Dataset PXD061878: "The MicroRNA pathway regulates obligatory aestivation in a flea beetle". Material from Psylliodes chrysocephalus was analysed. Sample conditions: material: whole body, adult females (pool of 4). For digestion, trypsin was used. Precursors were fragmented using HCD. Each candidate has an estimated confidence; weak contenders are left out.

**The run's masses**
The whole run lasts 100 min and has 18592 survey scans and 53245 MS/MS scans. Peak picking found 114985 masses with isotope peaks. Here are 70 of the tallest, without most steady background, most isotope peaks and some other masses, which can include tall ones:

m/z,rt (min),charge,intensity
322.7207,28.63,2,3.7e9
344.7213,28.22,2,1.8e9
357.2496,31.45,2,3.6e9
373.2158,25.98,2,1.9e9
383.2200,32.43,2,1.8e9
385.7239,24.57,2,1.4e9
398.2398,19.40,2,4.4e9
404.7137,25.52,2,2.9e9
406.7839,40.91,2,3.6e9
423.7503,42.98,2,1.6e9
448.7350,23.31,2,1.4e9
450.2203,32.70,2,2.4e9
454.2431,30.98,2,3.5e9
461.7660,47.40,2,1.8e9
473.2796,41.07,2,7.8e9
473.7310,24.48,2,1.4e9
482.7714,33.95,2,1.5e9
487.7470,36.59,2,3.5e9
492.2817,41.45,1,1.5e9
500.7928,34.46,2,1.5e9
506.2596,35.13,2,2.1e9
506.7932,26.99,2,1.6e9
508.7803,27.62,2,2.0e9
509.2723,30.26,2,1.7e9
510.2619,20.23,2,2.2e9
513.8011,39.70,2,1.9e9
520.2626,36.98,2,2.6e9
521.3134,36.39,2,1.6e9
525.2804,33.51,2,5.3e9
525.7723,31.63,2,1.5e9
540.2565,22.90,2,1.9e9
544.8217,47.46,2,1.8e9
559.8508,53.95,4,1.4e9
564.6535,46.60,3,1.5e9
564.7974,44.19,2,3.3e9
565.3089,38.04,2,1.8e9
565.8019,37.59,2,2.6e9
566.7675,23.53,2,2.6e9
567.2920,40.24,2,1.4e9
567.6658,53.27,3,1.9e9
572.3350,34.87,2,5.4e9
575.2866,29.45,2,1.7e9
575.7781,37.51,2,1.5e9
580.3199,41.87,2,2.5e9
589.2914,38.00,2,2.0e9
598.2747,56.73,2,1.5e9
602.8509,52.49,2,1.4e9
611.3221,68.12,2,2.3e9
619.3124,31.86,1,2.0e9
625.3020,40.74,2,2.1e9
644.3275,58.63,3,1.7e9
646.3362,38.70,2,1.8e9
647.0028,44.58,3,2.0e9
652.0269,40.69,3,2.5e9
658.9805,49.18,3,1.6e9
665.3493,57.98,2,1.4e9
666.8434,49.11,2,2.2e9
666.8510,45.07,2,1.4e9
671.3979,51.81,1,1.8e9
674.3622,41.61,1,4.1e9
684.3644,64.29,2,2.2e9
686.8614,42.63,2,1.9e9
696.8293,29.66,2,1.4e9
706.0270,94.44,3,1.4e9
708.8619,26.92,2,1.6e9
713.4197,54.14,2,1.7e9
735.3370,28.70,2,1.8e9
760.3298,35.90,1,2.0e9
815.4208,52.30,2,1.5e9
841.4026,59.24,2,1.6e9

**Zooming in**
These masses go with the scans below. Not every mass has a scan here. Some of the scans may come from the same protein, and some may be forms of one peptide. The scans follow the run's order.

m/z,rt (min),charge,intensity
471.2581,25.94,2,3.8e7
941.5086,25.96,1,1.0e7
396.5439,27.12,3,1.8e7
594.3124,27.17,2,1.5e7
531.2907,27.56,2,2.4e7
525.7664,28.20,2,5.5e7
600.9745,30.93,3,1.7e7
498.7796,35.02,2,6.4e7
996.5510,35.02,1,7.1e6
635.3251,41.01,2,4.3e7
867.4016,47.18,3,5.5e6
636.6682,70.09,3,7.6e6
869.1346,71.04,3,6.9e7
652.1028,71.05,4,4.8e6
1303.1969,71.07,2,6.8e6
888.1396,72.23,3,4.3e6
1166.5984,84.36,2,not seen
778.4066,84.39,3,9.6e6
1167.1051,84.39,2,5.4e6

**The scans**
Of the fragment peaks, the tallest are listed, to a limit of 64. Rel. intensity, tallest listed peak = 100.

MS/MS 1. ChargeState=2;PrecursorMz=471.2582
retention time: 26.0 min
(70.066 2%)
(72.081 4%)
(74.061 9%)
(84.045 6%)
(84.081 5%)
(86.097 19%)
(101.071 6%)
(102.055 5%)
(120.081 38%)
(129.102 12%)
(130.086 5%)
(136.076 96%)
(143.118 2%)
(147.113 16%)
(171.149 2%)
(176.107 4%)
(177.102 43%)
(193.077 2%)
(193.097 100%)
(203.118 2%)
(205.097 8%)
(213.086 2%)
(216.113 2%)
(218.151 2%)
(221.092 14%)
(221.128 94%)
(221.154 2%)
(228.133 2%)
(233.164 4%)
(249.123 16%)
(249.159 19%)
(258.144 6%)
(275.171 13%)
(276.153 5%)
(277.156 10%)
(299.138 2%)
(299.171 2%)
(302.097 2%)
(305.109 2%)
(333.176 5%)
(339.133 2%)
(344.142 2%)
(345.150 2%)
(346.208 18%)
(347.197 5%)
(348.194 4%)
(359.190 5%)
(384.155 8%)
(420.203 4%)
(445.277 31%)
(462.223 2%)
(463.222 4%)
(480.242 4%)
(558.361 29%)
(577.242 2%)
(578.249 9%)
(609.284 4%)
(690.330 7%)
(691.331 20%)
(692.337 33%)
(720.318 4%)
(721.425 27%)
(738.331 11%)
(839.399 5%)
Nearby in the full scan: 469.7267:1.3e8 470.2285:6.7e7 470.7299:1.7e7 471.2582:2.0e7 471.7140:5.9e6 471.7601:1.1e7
Peptide candidates:
- GYYIVAGAK - 99%
Interpreted peaks:
y1	147.113
y2	218.151
y3	275.171
y4	346.208
y5	445.277
y6	558.361
y7	721.425
b2	221.092
b3	384.155
y1-H2O	129.102
y1-NH3	130.086
y3-NH3	258.144
a2	193.097
int VAG	228.133
int YI-CO	249.159
int YI	277.156
int VAGA	299.171
imm V	72.081
imm K-NH3	84.081
imm L/I	86.097
imm Y	136.076

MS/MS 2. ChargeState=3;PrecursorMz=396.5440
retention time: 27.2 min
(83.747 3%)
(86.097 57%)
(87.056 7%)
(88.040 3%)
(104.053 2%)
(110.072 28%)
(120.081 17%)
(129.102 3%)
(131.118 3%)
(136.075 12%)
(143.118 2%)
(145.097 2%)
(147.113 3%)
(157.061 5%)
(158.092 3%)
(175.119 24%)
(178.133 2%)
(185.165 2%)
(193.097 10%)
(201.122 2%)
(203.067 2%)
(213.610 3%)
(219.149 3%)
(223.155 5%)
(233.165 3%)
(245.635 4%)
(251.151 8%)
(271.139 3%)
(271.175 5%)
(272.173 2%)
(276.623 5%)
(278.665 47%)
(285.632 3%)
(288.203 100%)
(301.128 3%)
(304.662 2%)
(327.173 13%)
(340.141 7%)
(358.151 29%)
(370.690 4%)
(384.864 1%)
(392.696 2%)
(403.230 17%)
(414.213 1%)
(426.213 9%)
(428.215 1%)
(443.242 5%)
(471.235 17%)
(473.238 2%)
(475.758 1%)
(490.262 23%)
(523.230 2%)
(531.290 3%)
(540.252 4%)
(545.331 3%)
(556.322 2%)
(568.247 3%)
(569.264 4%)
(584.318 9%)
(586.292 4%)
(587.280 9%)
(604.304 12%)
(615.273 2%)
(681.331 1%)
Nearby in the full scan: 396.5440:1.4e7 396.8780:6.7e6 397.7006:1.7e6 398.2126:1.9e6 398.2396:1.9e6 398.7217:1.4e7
Peptide candidates:
- GYHLLNSDLR - 99%
Interpreted peaks:
y1	175.119
y2	288.203
y3	403.230
y4	490.262
y4^2	245.635
y5	604.304
b3	358.151
b4	471.235
b5	584.318
y1-NH3	158.092
y2-NH3	271.175
y4-NH3	473.238
y5-H2O	586.292
y5-NH3	587.280
y8-NH3^2	475.758
b3-H2O	340.141
b6-NH3	681.331
a2	193.097
a4	443.242
a5	556.322
int SD	203.067
int HL-CO	223.155
int HL	251.151
int YH	301.128
int YHL	414.213
imm L/I	86.097
imm N	87.056
imm D	88.040
imm H	110.072
imm Y	136.075

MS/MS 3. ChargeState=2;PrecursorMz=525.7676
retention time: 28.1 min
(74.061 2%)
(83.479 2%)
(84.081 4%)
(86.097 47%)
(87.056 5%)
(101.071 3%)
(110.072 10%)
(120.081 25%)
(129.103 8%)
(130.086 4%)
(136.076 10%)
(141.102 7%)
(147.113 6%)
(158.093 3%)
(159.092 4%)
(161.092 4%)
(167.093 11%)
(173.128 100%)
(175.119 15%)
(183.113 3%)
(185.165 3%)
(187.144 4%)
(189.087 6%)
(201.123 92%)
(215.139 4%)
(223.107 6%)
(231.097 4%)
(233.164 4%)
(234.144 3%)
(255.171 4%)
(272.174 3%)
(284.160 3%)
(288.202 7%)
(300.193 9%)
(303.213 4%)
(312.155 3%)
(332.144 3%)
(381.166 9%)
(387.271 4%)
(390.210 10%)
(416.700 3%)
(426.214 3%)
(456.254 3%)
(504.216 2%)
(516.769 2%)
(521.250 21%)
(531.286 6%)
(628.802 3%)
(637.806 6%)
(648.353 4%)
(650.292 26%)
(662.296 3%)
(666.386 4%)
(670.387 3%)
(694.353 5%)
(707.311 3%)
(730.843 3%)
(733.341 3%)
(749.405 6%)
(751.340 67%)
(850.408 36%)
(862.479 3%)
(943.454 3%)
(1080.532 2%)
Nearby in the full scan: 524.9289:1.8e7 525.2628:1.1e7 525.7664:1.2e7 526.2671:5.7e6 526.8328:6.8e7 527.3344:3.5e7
Peptide candidates:
- SLVTEMTNR - 99%
Interpreted peaks:
y1	175.119
y3	390.210
y4	521.250
y5	650.292
y6	751.340
y7	850.408
b2	201.123
b3	300.193
y1-NH3	158.093
y7-H2O^2	416.700
b2-H2O	183.113
a2	173.128
int TE	231.097
imm T	74.061
imm L/I	86.097
imm N	87.056

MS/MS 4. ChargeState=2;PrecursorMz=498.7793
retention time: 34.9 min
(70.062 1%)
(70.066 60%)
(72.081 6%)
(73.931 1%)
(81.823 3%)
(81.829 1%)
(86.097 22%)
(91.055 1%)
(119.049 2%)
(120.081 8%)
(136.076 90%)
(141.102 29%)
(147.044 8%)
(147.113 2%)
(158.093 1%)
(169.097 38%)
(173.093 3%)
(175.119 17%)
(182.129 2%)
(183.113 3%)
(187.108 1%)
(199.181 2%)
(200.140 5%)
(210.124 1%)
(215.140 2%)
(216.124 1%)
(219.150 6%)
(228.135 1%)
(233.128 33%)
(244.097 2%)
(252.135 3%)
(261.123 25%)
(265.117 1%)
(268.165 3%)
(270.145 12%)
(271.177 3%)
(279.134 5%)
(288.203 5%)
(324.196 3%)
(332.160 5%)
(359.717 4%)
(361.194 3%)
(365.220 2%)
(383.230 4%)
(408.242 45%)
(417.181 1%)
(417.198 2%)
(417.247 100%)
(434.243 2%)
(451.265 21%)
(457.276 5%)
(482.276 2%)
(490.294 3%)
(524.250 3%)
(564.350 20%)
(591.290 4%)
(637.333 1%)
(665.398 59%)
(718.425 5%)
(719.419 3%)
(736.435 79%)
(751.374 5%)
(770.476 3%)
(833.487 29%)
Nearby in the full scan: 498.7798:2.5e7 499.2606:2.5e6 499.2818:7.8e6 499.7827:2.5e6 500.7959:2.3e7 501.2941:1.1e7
Peptide candidates:
- YPATLYLR - 99%
Interpreted peaks:
y1	175.119
y2	288.203
y3	451.265
y4	564.350
y5	665.398
y6	736.435
y7	833.487
y7^2	417.247
b2	261.123
b3	332.160
y1-NH3	158.093
y2-NH3	271.177
y3-NH3	434.243
y5-H2O^2	324.196
y6-H2O	718.425
y6-H2O^2	359.717
y7-H2O^2	408.242
a2	233.128
int PA-CO	141.102
int PA	169.097
int AT	173.093
int TL	215.140
int PAT-H2O	252.135
int PAT	270.145
int PATL	383.230
imm P	70.066
imm L/I	86.097
imm Y	136.076

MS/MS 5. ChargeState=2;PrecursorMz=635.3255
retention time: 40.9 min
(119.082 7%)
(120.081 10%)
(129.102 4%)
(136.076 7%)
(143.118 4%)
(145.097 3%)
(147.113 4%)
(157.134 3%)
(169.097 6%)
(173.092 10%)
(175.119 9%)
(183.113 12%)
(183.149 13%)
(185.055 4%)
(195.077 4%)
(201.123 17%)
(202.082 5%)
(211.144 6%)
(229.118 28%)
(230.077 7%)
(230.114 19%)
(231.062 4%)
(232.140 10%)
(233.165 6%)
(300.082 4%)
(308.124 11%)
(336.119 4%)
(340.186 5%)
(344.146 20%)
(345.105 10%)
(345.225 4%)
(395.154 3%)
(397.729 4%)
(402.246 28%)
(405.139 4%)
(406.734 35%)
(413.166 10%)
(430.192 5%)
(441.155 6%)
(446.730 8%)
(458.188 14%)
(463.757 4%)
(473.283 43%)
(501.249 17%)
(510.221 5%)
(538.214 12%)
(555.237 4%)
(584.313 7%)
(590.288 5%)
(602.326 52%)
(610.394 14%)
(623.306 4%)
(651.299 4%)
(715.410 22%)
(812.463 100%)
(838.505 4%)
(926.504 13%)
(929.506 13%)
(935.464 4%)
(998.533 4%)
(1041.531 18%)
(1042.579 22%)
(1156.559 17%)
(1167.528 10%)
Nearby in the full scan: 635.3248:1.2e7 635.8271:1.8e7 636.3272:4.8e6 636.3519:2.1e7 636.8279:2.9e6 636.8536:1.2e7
Peptide candidates:
- IDDNPIEAGLGR - 99%
Interpreted peaks:
y1	175.119
y2	232.140
y3	345.225
y4	402.246
y5	473.283
y6	602.326
y7	715.410
y8	812.463
y8^2	406.734
y9	926.504
y9^2	463.757
y10	1041.531
y11	1156.559
b2	229.118
b3	344.146
b4	458.188
b5	555.237
y6-H2O	584.313
y8-H2O^2	397.729
b5-NH3	538.214
b6-NH3	651.299
a2	201.123
a4	430.192
int PI-CO	183.149
int DN-CO	202.082
int PI	211.144
int DN	230.077
int DD	231.062
int PIE	340.186
int DDN	345.105

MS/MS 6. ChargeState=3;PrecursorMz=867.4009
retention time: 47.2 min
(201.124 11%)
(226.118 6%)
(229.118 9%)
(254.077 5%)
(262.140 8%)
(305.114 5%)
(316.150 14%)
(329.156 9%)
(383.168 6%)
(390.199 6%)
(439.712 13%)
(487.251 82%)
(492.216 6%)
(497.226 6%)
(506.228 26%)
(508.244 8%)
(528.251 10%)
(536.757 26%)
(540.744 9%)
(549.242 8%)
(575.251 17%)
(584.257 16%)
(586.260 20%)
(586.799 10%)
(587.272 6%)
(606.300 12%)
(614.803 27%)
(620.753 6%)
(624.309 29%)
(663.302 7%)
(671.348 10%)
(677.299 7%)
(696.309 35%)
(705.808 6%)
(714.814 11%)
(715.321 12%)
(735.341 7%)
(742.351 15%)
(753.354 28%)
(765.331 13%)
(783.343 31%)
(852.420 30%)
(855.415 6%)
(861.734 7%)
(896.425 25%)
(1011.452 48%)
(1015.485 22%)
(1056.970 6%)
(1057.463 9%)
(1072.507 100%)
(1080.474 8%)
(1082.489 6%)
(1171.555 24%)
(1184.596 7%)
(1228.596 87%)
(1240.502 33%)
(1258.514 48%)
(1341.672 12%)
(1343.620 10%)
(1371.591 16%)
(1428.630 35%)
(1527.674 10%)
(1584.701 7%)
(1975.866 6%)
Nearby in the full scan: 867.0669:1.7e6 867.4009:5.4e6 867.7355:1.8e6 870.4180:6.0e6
Peptide candidates:
- RGDYGFSLDC(cam)SIGVGYVEHPQDK isolated at M+1 - 99%
Interpreted peaks:
y2	262.140
y3	390.199
y4	487.251
y5	624.309
y6	753.354
y7	852.420
y8	1015.485
y8^2	508.244
y9	1072.507
y9^2	536.757
y11	1228.596
y11^2	614.803
y12	1341.672
y12^2	671.348
b3	329.156
b4	492.216
b5	549.242
b6	696.309
b7	783.343
b8	896.425
b9	1011.452
b9^2	506.228
b11	1258.514
b12	1371.591
b13	1428.630
b13^2	714.814
b14	1527.674
b15	1584.701
b18	1975.866
b19^2	1056.970
y5-H2O	606.300
y6-H2O	735.341
y9-NH3^2	528.251
b7-H2O	765.331
b7-H2O^2	383.168
b8-H2O^2	439.712
b9-H2O^2	497.226
b11-H2O	1240.502
b11-H2O^2	620.753
b12-H2O^2	677.299
b13-H2O^2	705.808
int SL	201.124
int PQ	226.118
int LD	229.118
int SLD	316.150
b13^2 M+1	715.321
b19^2 M+1	1057.463

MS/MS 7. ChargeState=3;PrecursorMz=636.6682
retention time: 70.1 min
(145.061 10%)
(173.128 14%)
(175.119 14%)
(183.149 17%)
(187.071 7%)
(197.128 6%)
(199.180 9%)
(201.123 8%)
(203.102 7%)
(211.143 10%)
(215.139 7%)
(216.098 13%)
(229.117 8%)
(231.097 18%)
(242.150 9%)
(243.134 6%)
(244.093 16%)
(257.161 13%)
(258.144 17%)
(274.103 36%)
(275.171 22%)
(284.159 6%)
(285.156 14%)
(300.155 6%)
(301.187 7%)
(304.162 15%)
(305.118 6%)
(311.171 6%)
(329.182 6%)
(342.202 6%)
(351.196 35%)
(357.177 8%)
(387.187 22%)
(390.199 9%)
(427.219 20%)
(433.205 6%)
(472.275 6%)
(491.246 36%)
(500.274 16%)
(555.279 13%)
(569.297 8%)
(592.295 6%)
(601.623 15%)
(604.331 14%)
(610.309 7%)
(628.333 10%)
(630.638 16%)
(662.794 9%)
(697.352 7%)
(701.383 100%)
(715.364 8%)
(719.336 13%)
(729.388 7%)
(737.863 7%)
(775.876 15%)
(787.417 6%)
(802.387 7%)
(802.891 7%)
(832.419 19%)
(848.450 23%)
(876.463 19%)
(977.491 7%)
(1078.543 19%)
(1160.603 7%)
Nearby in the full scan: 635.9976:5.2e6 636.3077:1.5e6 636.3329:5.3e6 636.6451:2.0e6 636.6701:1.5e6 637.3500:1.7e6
Peptide candidates:
- SGELLQSITEFPITDQK isolated at M+2 - 99%
Interpreted peaks:
y2	275.171
y3	390.199
y4	491.246
y5	604.331
y6	701.383
y6^2	351.196
y7	848.450
y8	977.491
y9	1078.543
b2	145.061
b3	274.103
b4	387.187
b5	500.274
b6	628.333
b7	715.364
y2-H2O	257.161
y2-NH3	258.144
b7-H2O	697.352
a5	472.275
int SI-CO	173.128
int PI-CO	183.149
int GE	187.071
int IT-H2O	197.128
int SI	201.123
int TE-CO	203.102
int PI	211.143
int IT	215.139
int QS	216.098
int TE	231.097
int LQ	242.150
int EL	243.134
int DQ	244.093
int GEL	300.155
int LQS-H2O	311.171
int LQS	329.182
int PITD	427.219
int PITDQ	555.279

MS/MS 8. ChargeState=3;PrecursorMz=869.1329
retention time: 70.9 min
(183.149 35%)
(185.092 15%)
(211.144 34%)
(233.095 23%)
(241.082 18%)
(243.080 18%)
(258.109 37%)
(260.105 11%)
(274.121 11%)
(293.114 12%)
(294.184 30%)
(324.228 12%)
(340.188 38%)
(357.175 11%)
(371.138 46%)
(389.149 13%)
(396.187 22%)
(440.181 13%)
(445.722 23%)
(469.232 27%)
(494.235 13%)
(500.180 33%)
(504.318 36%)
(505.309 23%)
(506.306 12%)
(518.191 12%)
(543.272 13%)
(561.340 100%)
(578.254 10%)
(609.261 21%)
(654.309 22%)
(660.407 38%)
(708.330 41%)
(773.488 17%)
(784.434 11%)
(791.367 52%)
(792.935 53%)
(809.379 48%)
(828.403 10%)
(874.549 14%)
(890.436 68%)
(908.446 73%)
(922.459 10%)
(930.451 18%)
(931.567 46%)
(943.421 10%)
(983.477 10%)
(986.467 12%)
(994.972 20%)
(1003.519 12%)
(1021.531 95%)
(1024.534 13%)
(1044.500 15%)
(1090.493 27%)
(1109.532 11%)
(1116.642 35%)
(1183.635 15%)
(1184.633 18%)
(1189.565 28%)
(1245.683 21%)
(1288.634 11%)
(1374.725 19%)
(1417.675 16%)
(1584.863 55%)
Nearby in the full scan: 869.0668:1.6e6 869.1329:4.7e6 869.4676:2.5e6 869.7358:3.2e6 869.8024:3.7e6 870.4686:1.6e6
Peptide candidates:
- GHVEADVTVIPLEEGQGTLVGPIFK - 99%
Interpreted peaks:
y2	294.184
y4	504.318
y5	561.340
y6	660.407
y7	773.488
y9	931.567
y11	1116.642
y12	1245.683
y13	1374.725
y15	1584.863
y15^2	792.935
b5	494.235
b6	609.261
b7	708.330
b8	809.379
b9	908.446
b10	1021.531
b8-H2O	791.367
b8-H2O^2	396.187
b9-H2O	890.436
b9-H2O^2	445.722
b10-H2O	1003.519
int IP-CO	183.149
int IP	211.144
int IPL	324.228
int PLE	340.188
int PLEE	469.232
int PLEEGQ	654.309

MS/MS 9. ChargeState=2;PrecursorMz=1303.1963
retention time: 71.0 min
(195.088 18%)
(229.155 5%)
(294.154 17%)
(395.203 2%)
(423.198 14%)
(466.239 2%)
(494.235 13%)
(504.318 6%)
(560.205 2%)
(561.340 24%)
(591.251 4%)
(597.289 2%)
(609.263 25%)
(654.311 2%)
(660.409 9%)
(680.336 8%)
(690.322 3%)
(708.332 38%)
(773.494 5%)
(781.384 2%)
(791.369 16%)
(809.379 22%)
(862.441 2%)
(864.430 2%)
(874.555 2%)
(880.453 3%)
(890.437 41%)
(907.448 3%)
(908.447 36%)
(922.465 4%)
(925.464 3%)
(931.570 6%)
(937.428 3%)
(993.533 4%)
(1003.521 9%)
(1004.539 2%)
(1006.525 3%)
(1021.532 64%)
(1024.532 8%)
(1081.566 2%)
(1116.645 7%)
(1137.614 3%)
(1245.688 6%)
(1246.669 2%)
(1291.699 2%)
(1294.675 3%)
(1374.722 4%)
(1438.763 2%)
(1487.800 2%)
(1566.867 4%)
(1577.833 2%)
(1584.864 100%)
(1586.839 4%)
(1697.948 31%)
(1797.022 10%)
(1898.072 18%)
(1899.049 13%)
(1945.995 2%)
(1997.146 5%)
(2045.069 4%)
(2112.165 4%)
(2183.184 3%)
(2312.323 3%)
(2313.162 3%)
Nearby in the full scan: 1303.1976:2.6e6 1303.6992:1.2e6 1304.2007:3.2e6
The same neutral mass as scan 8, in a different charge state and at about the same time. Shared peaks include that scan's y5, y6, y7, y9, y11, y12, y13 and y15.
Peptide candidates:
- GHVEADVTVIPLEEGQGTLVGPIFK - 99%
Interpreted peaks:
y4	504.318
y5	561.340
y6	660.409
y7	773.494
y9	931.570
y11	1116.645
y12	1245.688
y13	1374.722
y14	1487.800
y15	1584.864
y16	1697.948
y17	1797.022
y18	1898.072
y19	1997.146
y20	2112.165
y21	2183.184
b2	195.088
b3	294.154
b4	423.198
b5	494.235
b6	609.263
b7	708.332
b8	809.379
b9	908.447
b10	1021.532
b19	1945.995
b20	2045.069
y15-H2O	1566.867
b6-H2O	591.251
b7-H2O	690.322
b8-H2O	791.369
b9-H2O	890.437
b10-H2O	1003.521
a4	395.203
a5	466.239
a7	680.336
a8	781.384
a9	880.453
a10	993.533
parent-NH3^2	1294.675
int PLEEGQ	654.311

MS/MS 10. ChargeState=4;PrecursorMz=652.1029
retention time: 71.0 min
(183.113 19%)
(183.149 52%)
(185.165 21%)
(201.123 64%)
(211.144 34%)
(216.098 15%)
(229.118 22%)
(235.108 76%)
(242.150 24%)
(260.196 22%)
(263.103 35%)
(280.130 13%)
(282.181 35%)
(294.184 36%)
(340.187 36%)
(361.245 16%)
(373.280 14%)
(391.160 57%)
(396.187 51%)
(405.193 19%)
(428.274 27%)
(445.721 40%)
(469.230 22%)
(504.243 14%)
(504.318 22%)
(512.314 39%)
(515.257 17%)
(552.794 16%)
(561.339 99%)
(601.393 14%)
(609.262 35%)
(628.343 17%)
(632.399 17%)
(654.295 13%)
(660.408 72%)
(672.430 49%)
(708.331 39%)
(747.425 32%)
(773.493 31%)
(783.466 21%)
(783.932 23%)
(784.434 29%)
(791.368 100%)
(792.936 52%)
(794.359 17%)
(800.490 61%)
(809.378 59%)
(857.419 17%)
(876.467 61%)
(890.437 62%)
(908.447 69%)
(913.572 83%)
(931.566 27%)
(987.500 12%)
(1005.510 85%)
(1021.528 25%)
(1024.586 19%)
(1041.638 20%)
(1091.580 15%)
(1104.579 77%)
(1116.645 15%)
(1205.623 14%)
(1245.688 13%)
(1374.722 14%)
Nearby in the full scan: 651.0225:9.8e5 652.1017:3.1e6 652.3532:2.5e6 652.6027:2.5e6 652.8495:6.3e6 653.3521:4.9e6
Same neutral mass as scan 9, at another charge and at about the same time. The peaks in common include that scan's y4, y5, y6, y7, y9, y11, y12 and y13.
Peptide candidates:
- GHVEADVTVIPLEEGQGTLVGPIFK - 99%
Interpreted peaks:
y2	294.184
y4	504.318
y5	561.339
y6	660.408
y7	773.493
y9	931.566
y11	1116.645
y12	1245.688
y13	1374.722
y15^2	792.936
b6	609.262
b7	708.331
b8	809.378
b8^2	405.193
b9	908.447
b10	1021.528
y15-H2O^2	783.932
b8-H2O	791.368
b8-H2O^2	396.187
b9-H2O	890.437
b9-H2O^2	445.721
b17-H2O^2	857.419
int VT-H2O	183.113
int IP-CO	183.149
int VT	201.123
int IP	211.144
int VE	229.118
int PLE	340.187
int PLEE	469.230
y15-H2O^2 M+1	784.434

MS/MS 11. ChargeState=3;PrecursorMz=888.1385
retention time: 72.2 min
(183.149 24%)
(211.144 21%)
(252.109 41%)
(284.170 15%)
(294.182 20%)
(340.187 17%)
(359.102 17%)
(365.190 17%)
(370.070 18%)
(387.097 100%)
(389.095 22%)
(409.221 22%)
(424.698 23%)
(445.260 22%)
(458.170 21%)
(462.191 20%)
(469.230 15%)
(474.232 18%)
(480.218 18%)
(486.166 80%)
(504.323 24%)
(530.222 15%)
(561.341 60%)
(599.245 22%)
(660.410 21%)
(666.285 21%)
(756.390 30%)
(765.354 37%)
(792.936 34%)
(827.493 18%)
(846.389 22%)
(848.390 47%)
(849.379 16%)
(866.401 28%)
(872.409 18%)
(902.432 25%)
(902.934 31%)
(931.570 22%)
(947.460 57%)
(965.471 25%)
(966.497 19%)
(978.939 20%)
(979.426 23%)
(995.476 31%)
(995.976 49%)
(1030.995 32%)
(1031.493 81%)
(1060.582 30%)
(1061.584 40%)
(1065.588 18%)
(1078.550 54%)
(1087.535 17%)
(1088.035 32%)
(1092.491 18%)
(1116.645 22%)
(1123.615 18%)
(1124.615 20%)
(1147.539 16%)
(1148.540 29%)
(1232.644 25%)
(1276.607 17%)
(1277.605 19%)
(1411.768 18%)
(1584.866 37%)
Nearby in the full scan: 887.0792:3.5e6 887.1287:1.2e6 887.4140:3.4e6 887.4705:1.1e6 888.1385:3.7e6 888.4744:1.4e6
Compared with scan 10, this peptide measures about 57.01 Da heavier. Shared peaks include scan 10's y2, y4, y5, y6, y9, y11 and y15^2. Moved by the same mass: scan 10's b6 to 666.285, b7 to 765.354, b8 to 866.401, b9 to 965.471, b10 to 1078.550.
Peptide candidates:
- (cam)-GHVEADVTVIPLEEGQGTLVGPIFK - 55%
- GH(cam)VEADVTVIPLEEGQGTLVGPIFK - 20%
- anything else - 25%
Interpreted peaks for the first candidate:
y2	294.182
y4	504.323
y5	561.341
y6	660.410
y9	931.570
y11	1116.645
y15	1584.866
y15^2	792.936
b2	252.109
b4	480.218
b6	666.285
b7	765.354
b8	866.401
b9	965.471
b10	1078.550
b8-H2O	848.390
b8-H2O^2	424.698
b9-H2O	947.460
b9-H2O^2	474.232
int PLE	340.187
int PLEE	469.230

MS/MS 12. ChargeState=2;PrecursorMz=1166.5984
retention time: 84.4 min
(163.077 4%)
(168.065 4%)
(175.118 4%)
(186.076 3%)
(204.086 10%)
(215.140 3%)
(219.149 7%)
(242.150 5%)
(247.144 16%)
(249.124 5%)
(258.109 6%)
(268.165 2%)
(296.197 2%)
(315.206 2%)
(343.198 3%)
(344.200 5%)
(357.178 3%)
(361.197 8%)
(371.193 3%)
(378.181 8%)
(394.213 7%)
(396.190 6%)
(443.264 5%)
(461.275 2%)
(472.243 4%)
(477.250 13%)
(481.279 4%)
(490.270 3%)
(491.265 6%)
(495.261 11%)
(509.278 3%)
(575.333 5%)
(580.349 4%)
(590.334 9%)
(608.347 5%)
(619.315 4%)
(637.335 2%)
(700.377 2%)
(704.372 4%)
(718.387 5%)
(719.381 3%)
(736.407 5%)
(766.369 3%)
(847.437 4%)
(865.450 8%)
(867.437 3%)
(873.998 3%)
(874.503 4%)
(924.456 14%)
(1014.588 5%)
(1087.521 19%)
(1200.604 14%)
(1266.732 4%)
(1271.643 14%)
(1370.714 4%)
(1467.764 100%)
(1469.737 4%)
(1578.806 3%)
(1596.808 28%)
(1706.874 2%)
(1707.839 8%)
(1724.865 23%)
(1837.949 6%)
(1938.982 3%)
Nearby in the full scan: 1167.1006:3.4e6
Peptide candidates:
- VFFTLQEPVALYGYETIWR - 90%
Interpreted peaks:
y1	175.118
y2	361.197
y4	575.333
y5	704.372
y6	867.437
y7	924.456
y8	1087.521
y9	1200.604
y10	1271.643
y11	1370.714
y12	1467.764
y13	1596.808
y14	1724.865
y15	1837.949
y16	1938.982
b2	247.144
b3	394.213
b4	495.261
b5	608.347
b6	736.407
b7	865.450
y13-H2O	1578.806
y14-NH3	1707.839
b4-H2O	477.250
b5-H2O	590.334
b6-H2O	718.387
b6-NH3	719.381
b7-H2O	847.437
a2	219.149
a5	580.349
int TL	215.140
int LQ	242.150
int FT	249.124
int QE	258.109
int PVA	268.165
int TLQ	343.198
int LQE	371.193
int FFT-H2O	378.181
int FFT	396.190
int TLQE	472.243
int FFTL	509.278

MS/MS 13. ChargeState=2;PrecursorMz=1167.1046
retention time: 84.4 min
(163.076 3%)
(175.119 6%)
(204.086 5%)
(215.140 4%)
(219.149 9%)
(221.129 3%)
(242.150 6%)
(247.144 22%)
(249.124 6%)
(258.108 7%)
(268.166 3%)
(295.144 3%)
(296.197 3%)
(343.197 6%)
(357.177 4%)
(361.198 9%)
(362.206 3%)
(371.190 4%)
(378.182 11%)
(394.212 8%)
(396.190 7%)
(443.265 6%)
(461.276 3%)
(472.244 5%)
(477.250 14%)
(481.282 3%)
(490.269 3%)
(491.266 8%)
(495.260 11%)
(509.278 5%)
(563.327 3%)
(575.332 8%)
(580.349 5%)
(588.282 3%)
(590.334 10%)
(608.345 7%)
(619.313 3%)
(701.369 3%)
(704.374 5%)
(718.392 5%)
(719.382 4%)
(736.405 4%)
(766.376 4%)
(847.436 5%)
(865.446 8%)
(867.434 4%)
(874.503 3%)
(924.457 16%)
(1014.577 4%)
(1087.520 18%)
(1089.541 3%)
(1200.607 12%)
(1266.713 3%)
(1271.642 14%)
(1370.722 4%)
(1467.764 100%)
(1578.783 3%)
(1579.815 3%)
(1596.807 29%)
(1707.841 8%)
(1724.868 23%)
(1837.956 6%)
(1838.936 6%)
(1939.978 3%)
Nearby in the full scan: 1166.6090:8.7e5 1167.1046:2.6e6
Peptide candidates:
- VFFTLQEPVALYGYETIWR isolated at M+1 - 99%
Interpreted peaks:
y1	175.119
y2	361.198
y4	575.332
y5	704.374
y6	867.434
y7	924.457
y8	1087.520
y9	1200.607
y10	1271.642
y11	1370.722
y12	1467.764
y13	1596.807
y14	1724.868
y15	1837.956
b2	247.144
b3	394.212
b4	495.260
b5	608.345
b6	736.405
b7	865.446
y13-H2O	1578.783
y14-NH3	1707.841
b4-H2O	477.250
b5-H2O	590.334
b6-H2O	718.392
b6-NH3	719.382
b7-H2O	847.436
a2	219.149
a5	580.349
int TL	215.140
int FT-CO	221.129
int LQ	242.150
int FT	249.124
int QE	258.108
int PVA	268.166
int FF	295.144
int TLQ	343.197
int FTL	362.206
int LQE	371.190
int FFT-H2O	378.182
int FFT	396.190
int TLQE	472.244
int FTLQ	490.269
int FFTL	509.278

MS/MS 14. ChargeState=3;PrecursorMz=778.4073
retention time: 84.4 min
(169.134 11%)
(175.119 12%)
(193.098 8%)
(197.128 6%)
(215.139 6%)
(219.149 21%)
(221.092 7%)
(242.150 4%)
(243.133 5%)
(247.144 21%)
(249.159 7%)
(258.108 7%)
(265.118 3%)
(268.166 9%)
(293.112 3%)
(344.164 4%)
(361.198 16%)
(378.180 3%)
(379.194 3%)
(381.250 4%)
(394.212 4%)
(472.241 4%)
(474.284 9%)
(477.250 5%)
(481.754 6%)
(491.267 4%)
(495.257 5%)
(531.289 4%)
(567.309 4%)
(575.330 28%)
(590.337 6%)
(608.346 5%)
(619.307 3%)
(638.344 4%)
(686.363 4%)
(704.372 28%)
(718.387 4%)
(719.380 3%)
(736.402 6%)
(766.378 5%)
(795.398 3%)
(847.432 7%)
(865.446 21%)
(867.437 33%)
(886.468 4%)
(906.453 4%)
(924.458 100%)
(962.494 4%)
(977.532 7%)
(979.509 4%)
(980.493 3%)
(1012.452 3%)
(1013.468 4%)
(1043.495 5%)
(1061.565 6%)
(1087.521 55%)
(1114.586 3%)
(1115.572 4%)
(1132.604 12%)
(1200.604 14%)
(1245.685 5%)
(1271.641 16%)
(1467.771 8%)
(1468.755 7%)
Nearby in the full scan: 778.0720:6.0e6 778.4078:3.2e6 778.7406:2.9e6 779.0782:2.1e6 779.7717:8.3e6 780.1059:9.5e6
Peptide candidates:
- VFFTLQEPVALYGYETIWR isolated at M+1 - 99%
Interpreted peaks:
y1	175.119
y2	361.198
y3	474.284
y4	575.330
y5	704.372
y6	867.437
y7	924.458
y8	1087.521
y9	1200.604
y10	1271.641
y12	1467.771
b2	247.144
b3	394.212
b4	495.257
b5	608.346
b6	736.402
b7	865.446
b8	962.494
b9	1061.565
b10	1132.604
b11	1245.685
y5-H2O	686.363
y7-H2O	906.453
b4-H2O	477.250
b5-H2O	590.337
b6-H2O	718.387
b6-NH3	719.380
b7-H2O	847.432
b10-H2O	1114.586
b10-NH3	1115.572
a2	219.149
int PV-CO	169.134
int YG-CO	193.098
int PV	197.128
int TL	215.139
int YG	221.092
int LQ	242.150
int QE	258.108
int YE-CO	265.118
int PVA	268.166
int YE	293.112
int PVAL	381.250
int TLQE	472.241

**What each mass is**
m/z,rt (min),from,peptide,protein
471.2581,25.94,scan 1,GYYIVAGAK,Sarcosine dehydrogenase (A0A9P0GBV2)
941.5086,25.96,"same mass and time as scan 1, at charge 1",GYYIVAGAK,Sarcosine dehydrogenase (A0A9P0GBV2)
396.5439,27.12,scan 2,GYHLLNSDLR,Sarcosine dehydrogenase (A0A9P0GBV2)
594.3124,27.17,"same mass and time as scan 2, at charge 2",GYHLLNSDLR,Sarcosine dehydrogenase (A0A9P0GBV2)
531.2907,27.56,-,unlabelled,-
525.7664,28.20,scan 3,SLVTEMTNR,Sarcosine dehydrogenase (A0A9P0GBV2)
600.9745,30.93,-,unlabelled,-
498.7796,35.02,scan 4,YPATLYLR,Sarcosine dehydrogenase (A0A9P0GBV2)
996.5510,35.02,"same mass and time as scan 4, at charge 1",YPATLYLR,Sarcosine dehydrogenase (A0A9P0GBV2)
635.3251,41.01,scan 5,IDDNPIEAGLGR,Sarcosine dehydrogenase (A0A9P0GBV2)
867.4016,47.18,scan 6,RGDYGFSLDC(cam)SIGVGYVEHPQDK isolated at M+1,Sarcosine dehydrogenase (A0A9P0GBV2)
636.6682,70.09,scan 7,SGELLQSITEFPITDQK isolated at M+2,Sarcosine dehydrogenase (A0A9P0GBV2)
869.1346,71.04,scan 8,GHVEADVTVIPLEEGQGTLVGPIFK,Sarcosine dehydrogenase (A0A9P0GBV2)
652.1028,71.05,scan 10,GHVEADVTVIPLEEGQGTLVGPIFK,Sarcosine dehydrogenase (A0A9P0GBV2)
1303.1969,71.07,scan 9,GHVEADVTVIPLEEGQGTLVGPIFK,Sarcosine dehydrogenase (A0A9P0GBV2)
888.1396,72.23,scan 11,(cam)-GHVEADVTVIPLEEGQGTLVGPIFK (uncertain),"Sarcosine dehydrogenase (A0A9P0GBV2), if the peptide is right"
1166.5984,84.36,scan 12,VFFTLQEPVALYGYETIWR,Sarcosine dehydrogenase (A0A9P0GBV2)
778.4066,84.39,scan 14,VFFTLQEPVALYGYETIWR isolated at M+1,Sarcosine dehydrogenase (A0A9P0GBV2)
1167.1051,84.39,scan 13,VFFTLQEPVALYGYETIWR isolated at M+1,Sarcosine dehydrogenase (A0A9P0GBV2)

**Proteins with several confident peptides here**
- Scans 1, 2, 3, 4, 5, 6, 7, 8, 9, 10, 12, 13 and 14: 9 peptides of Sarcosine dehydrogenase (PSYICH_LOCUS4877, A0A9P0GBV2). These scans cover residues 582-606, 609-617, 637-645, 656-672, 742-763, 790-808, 818-840 and 861-868 of its 894 residues. Scan 11 may belong here too.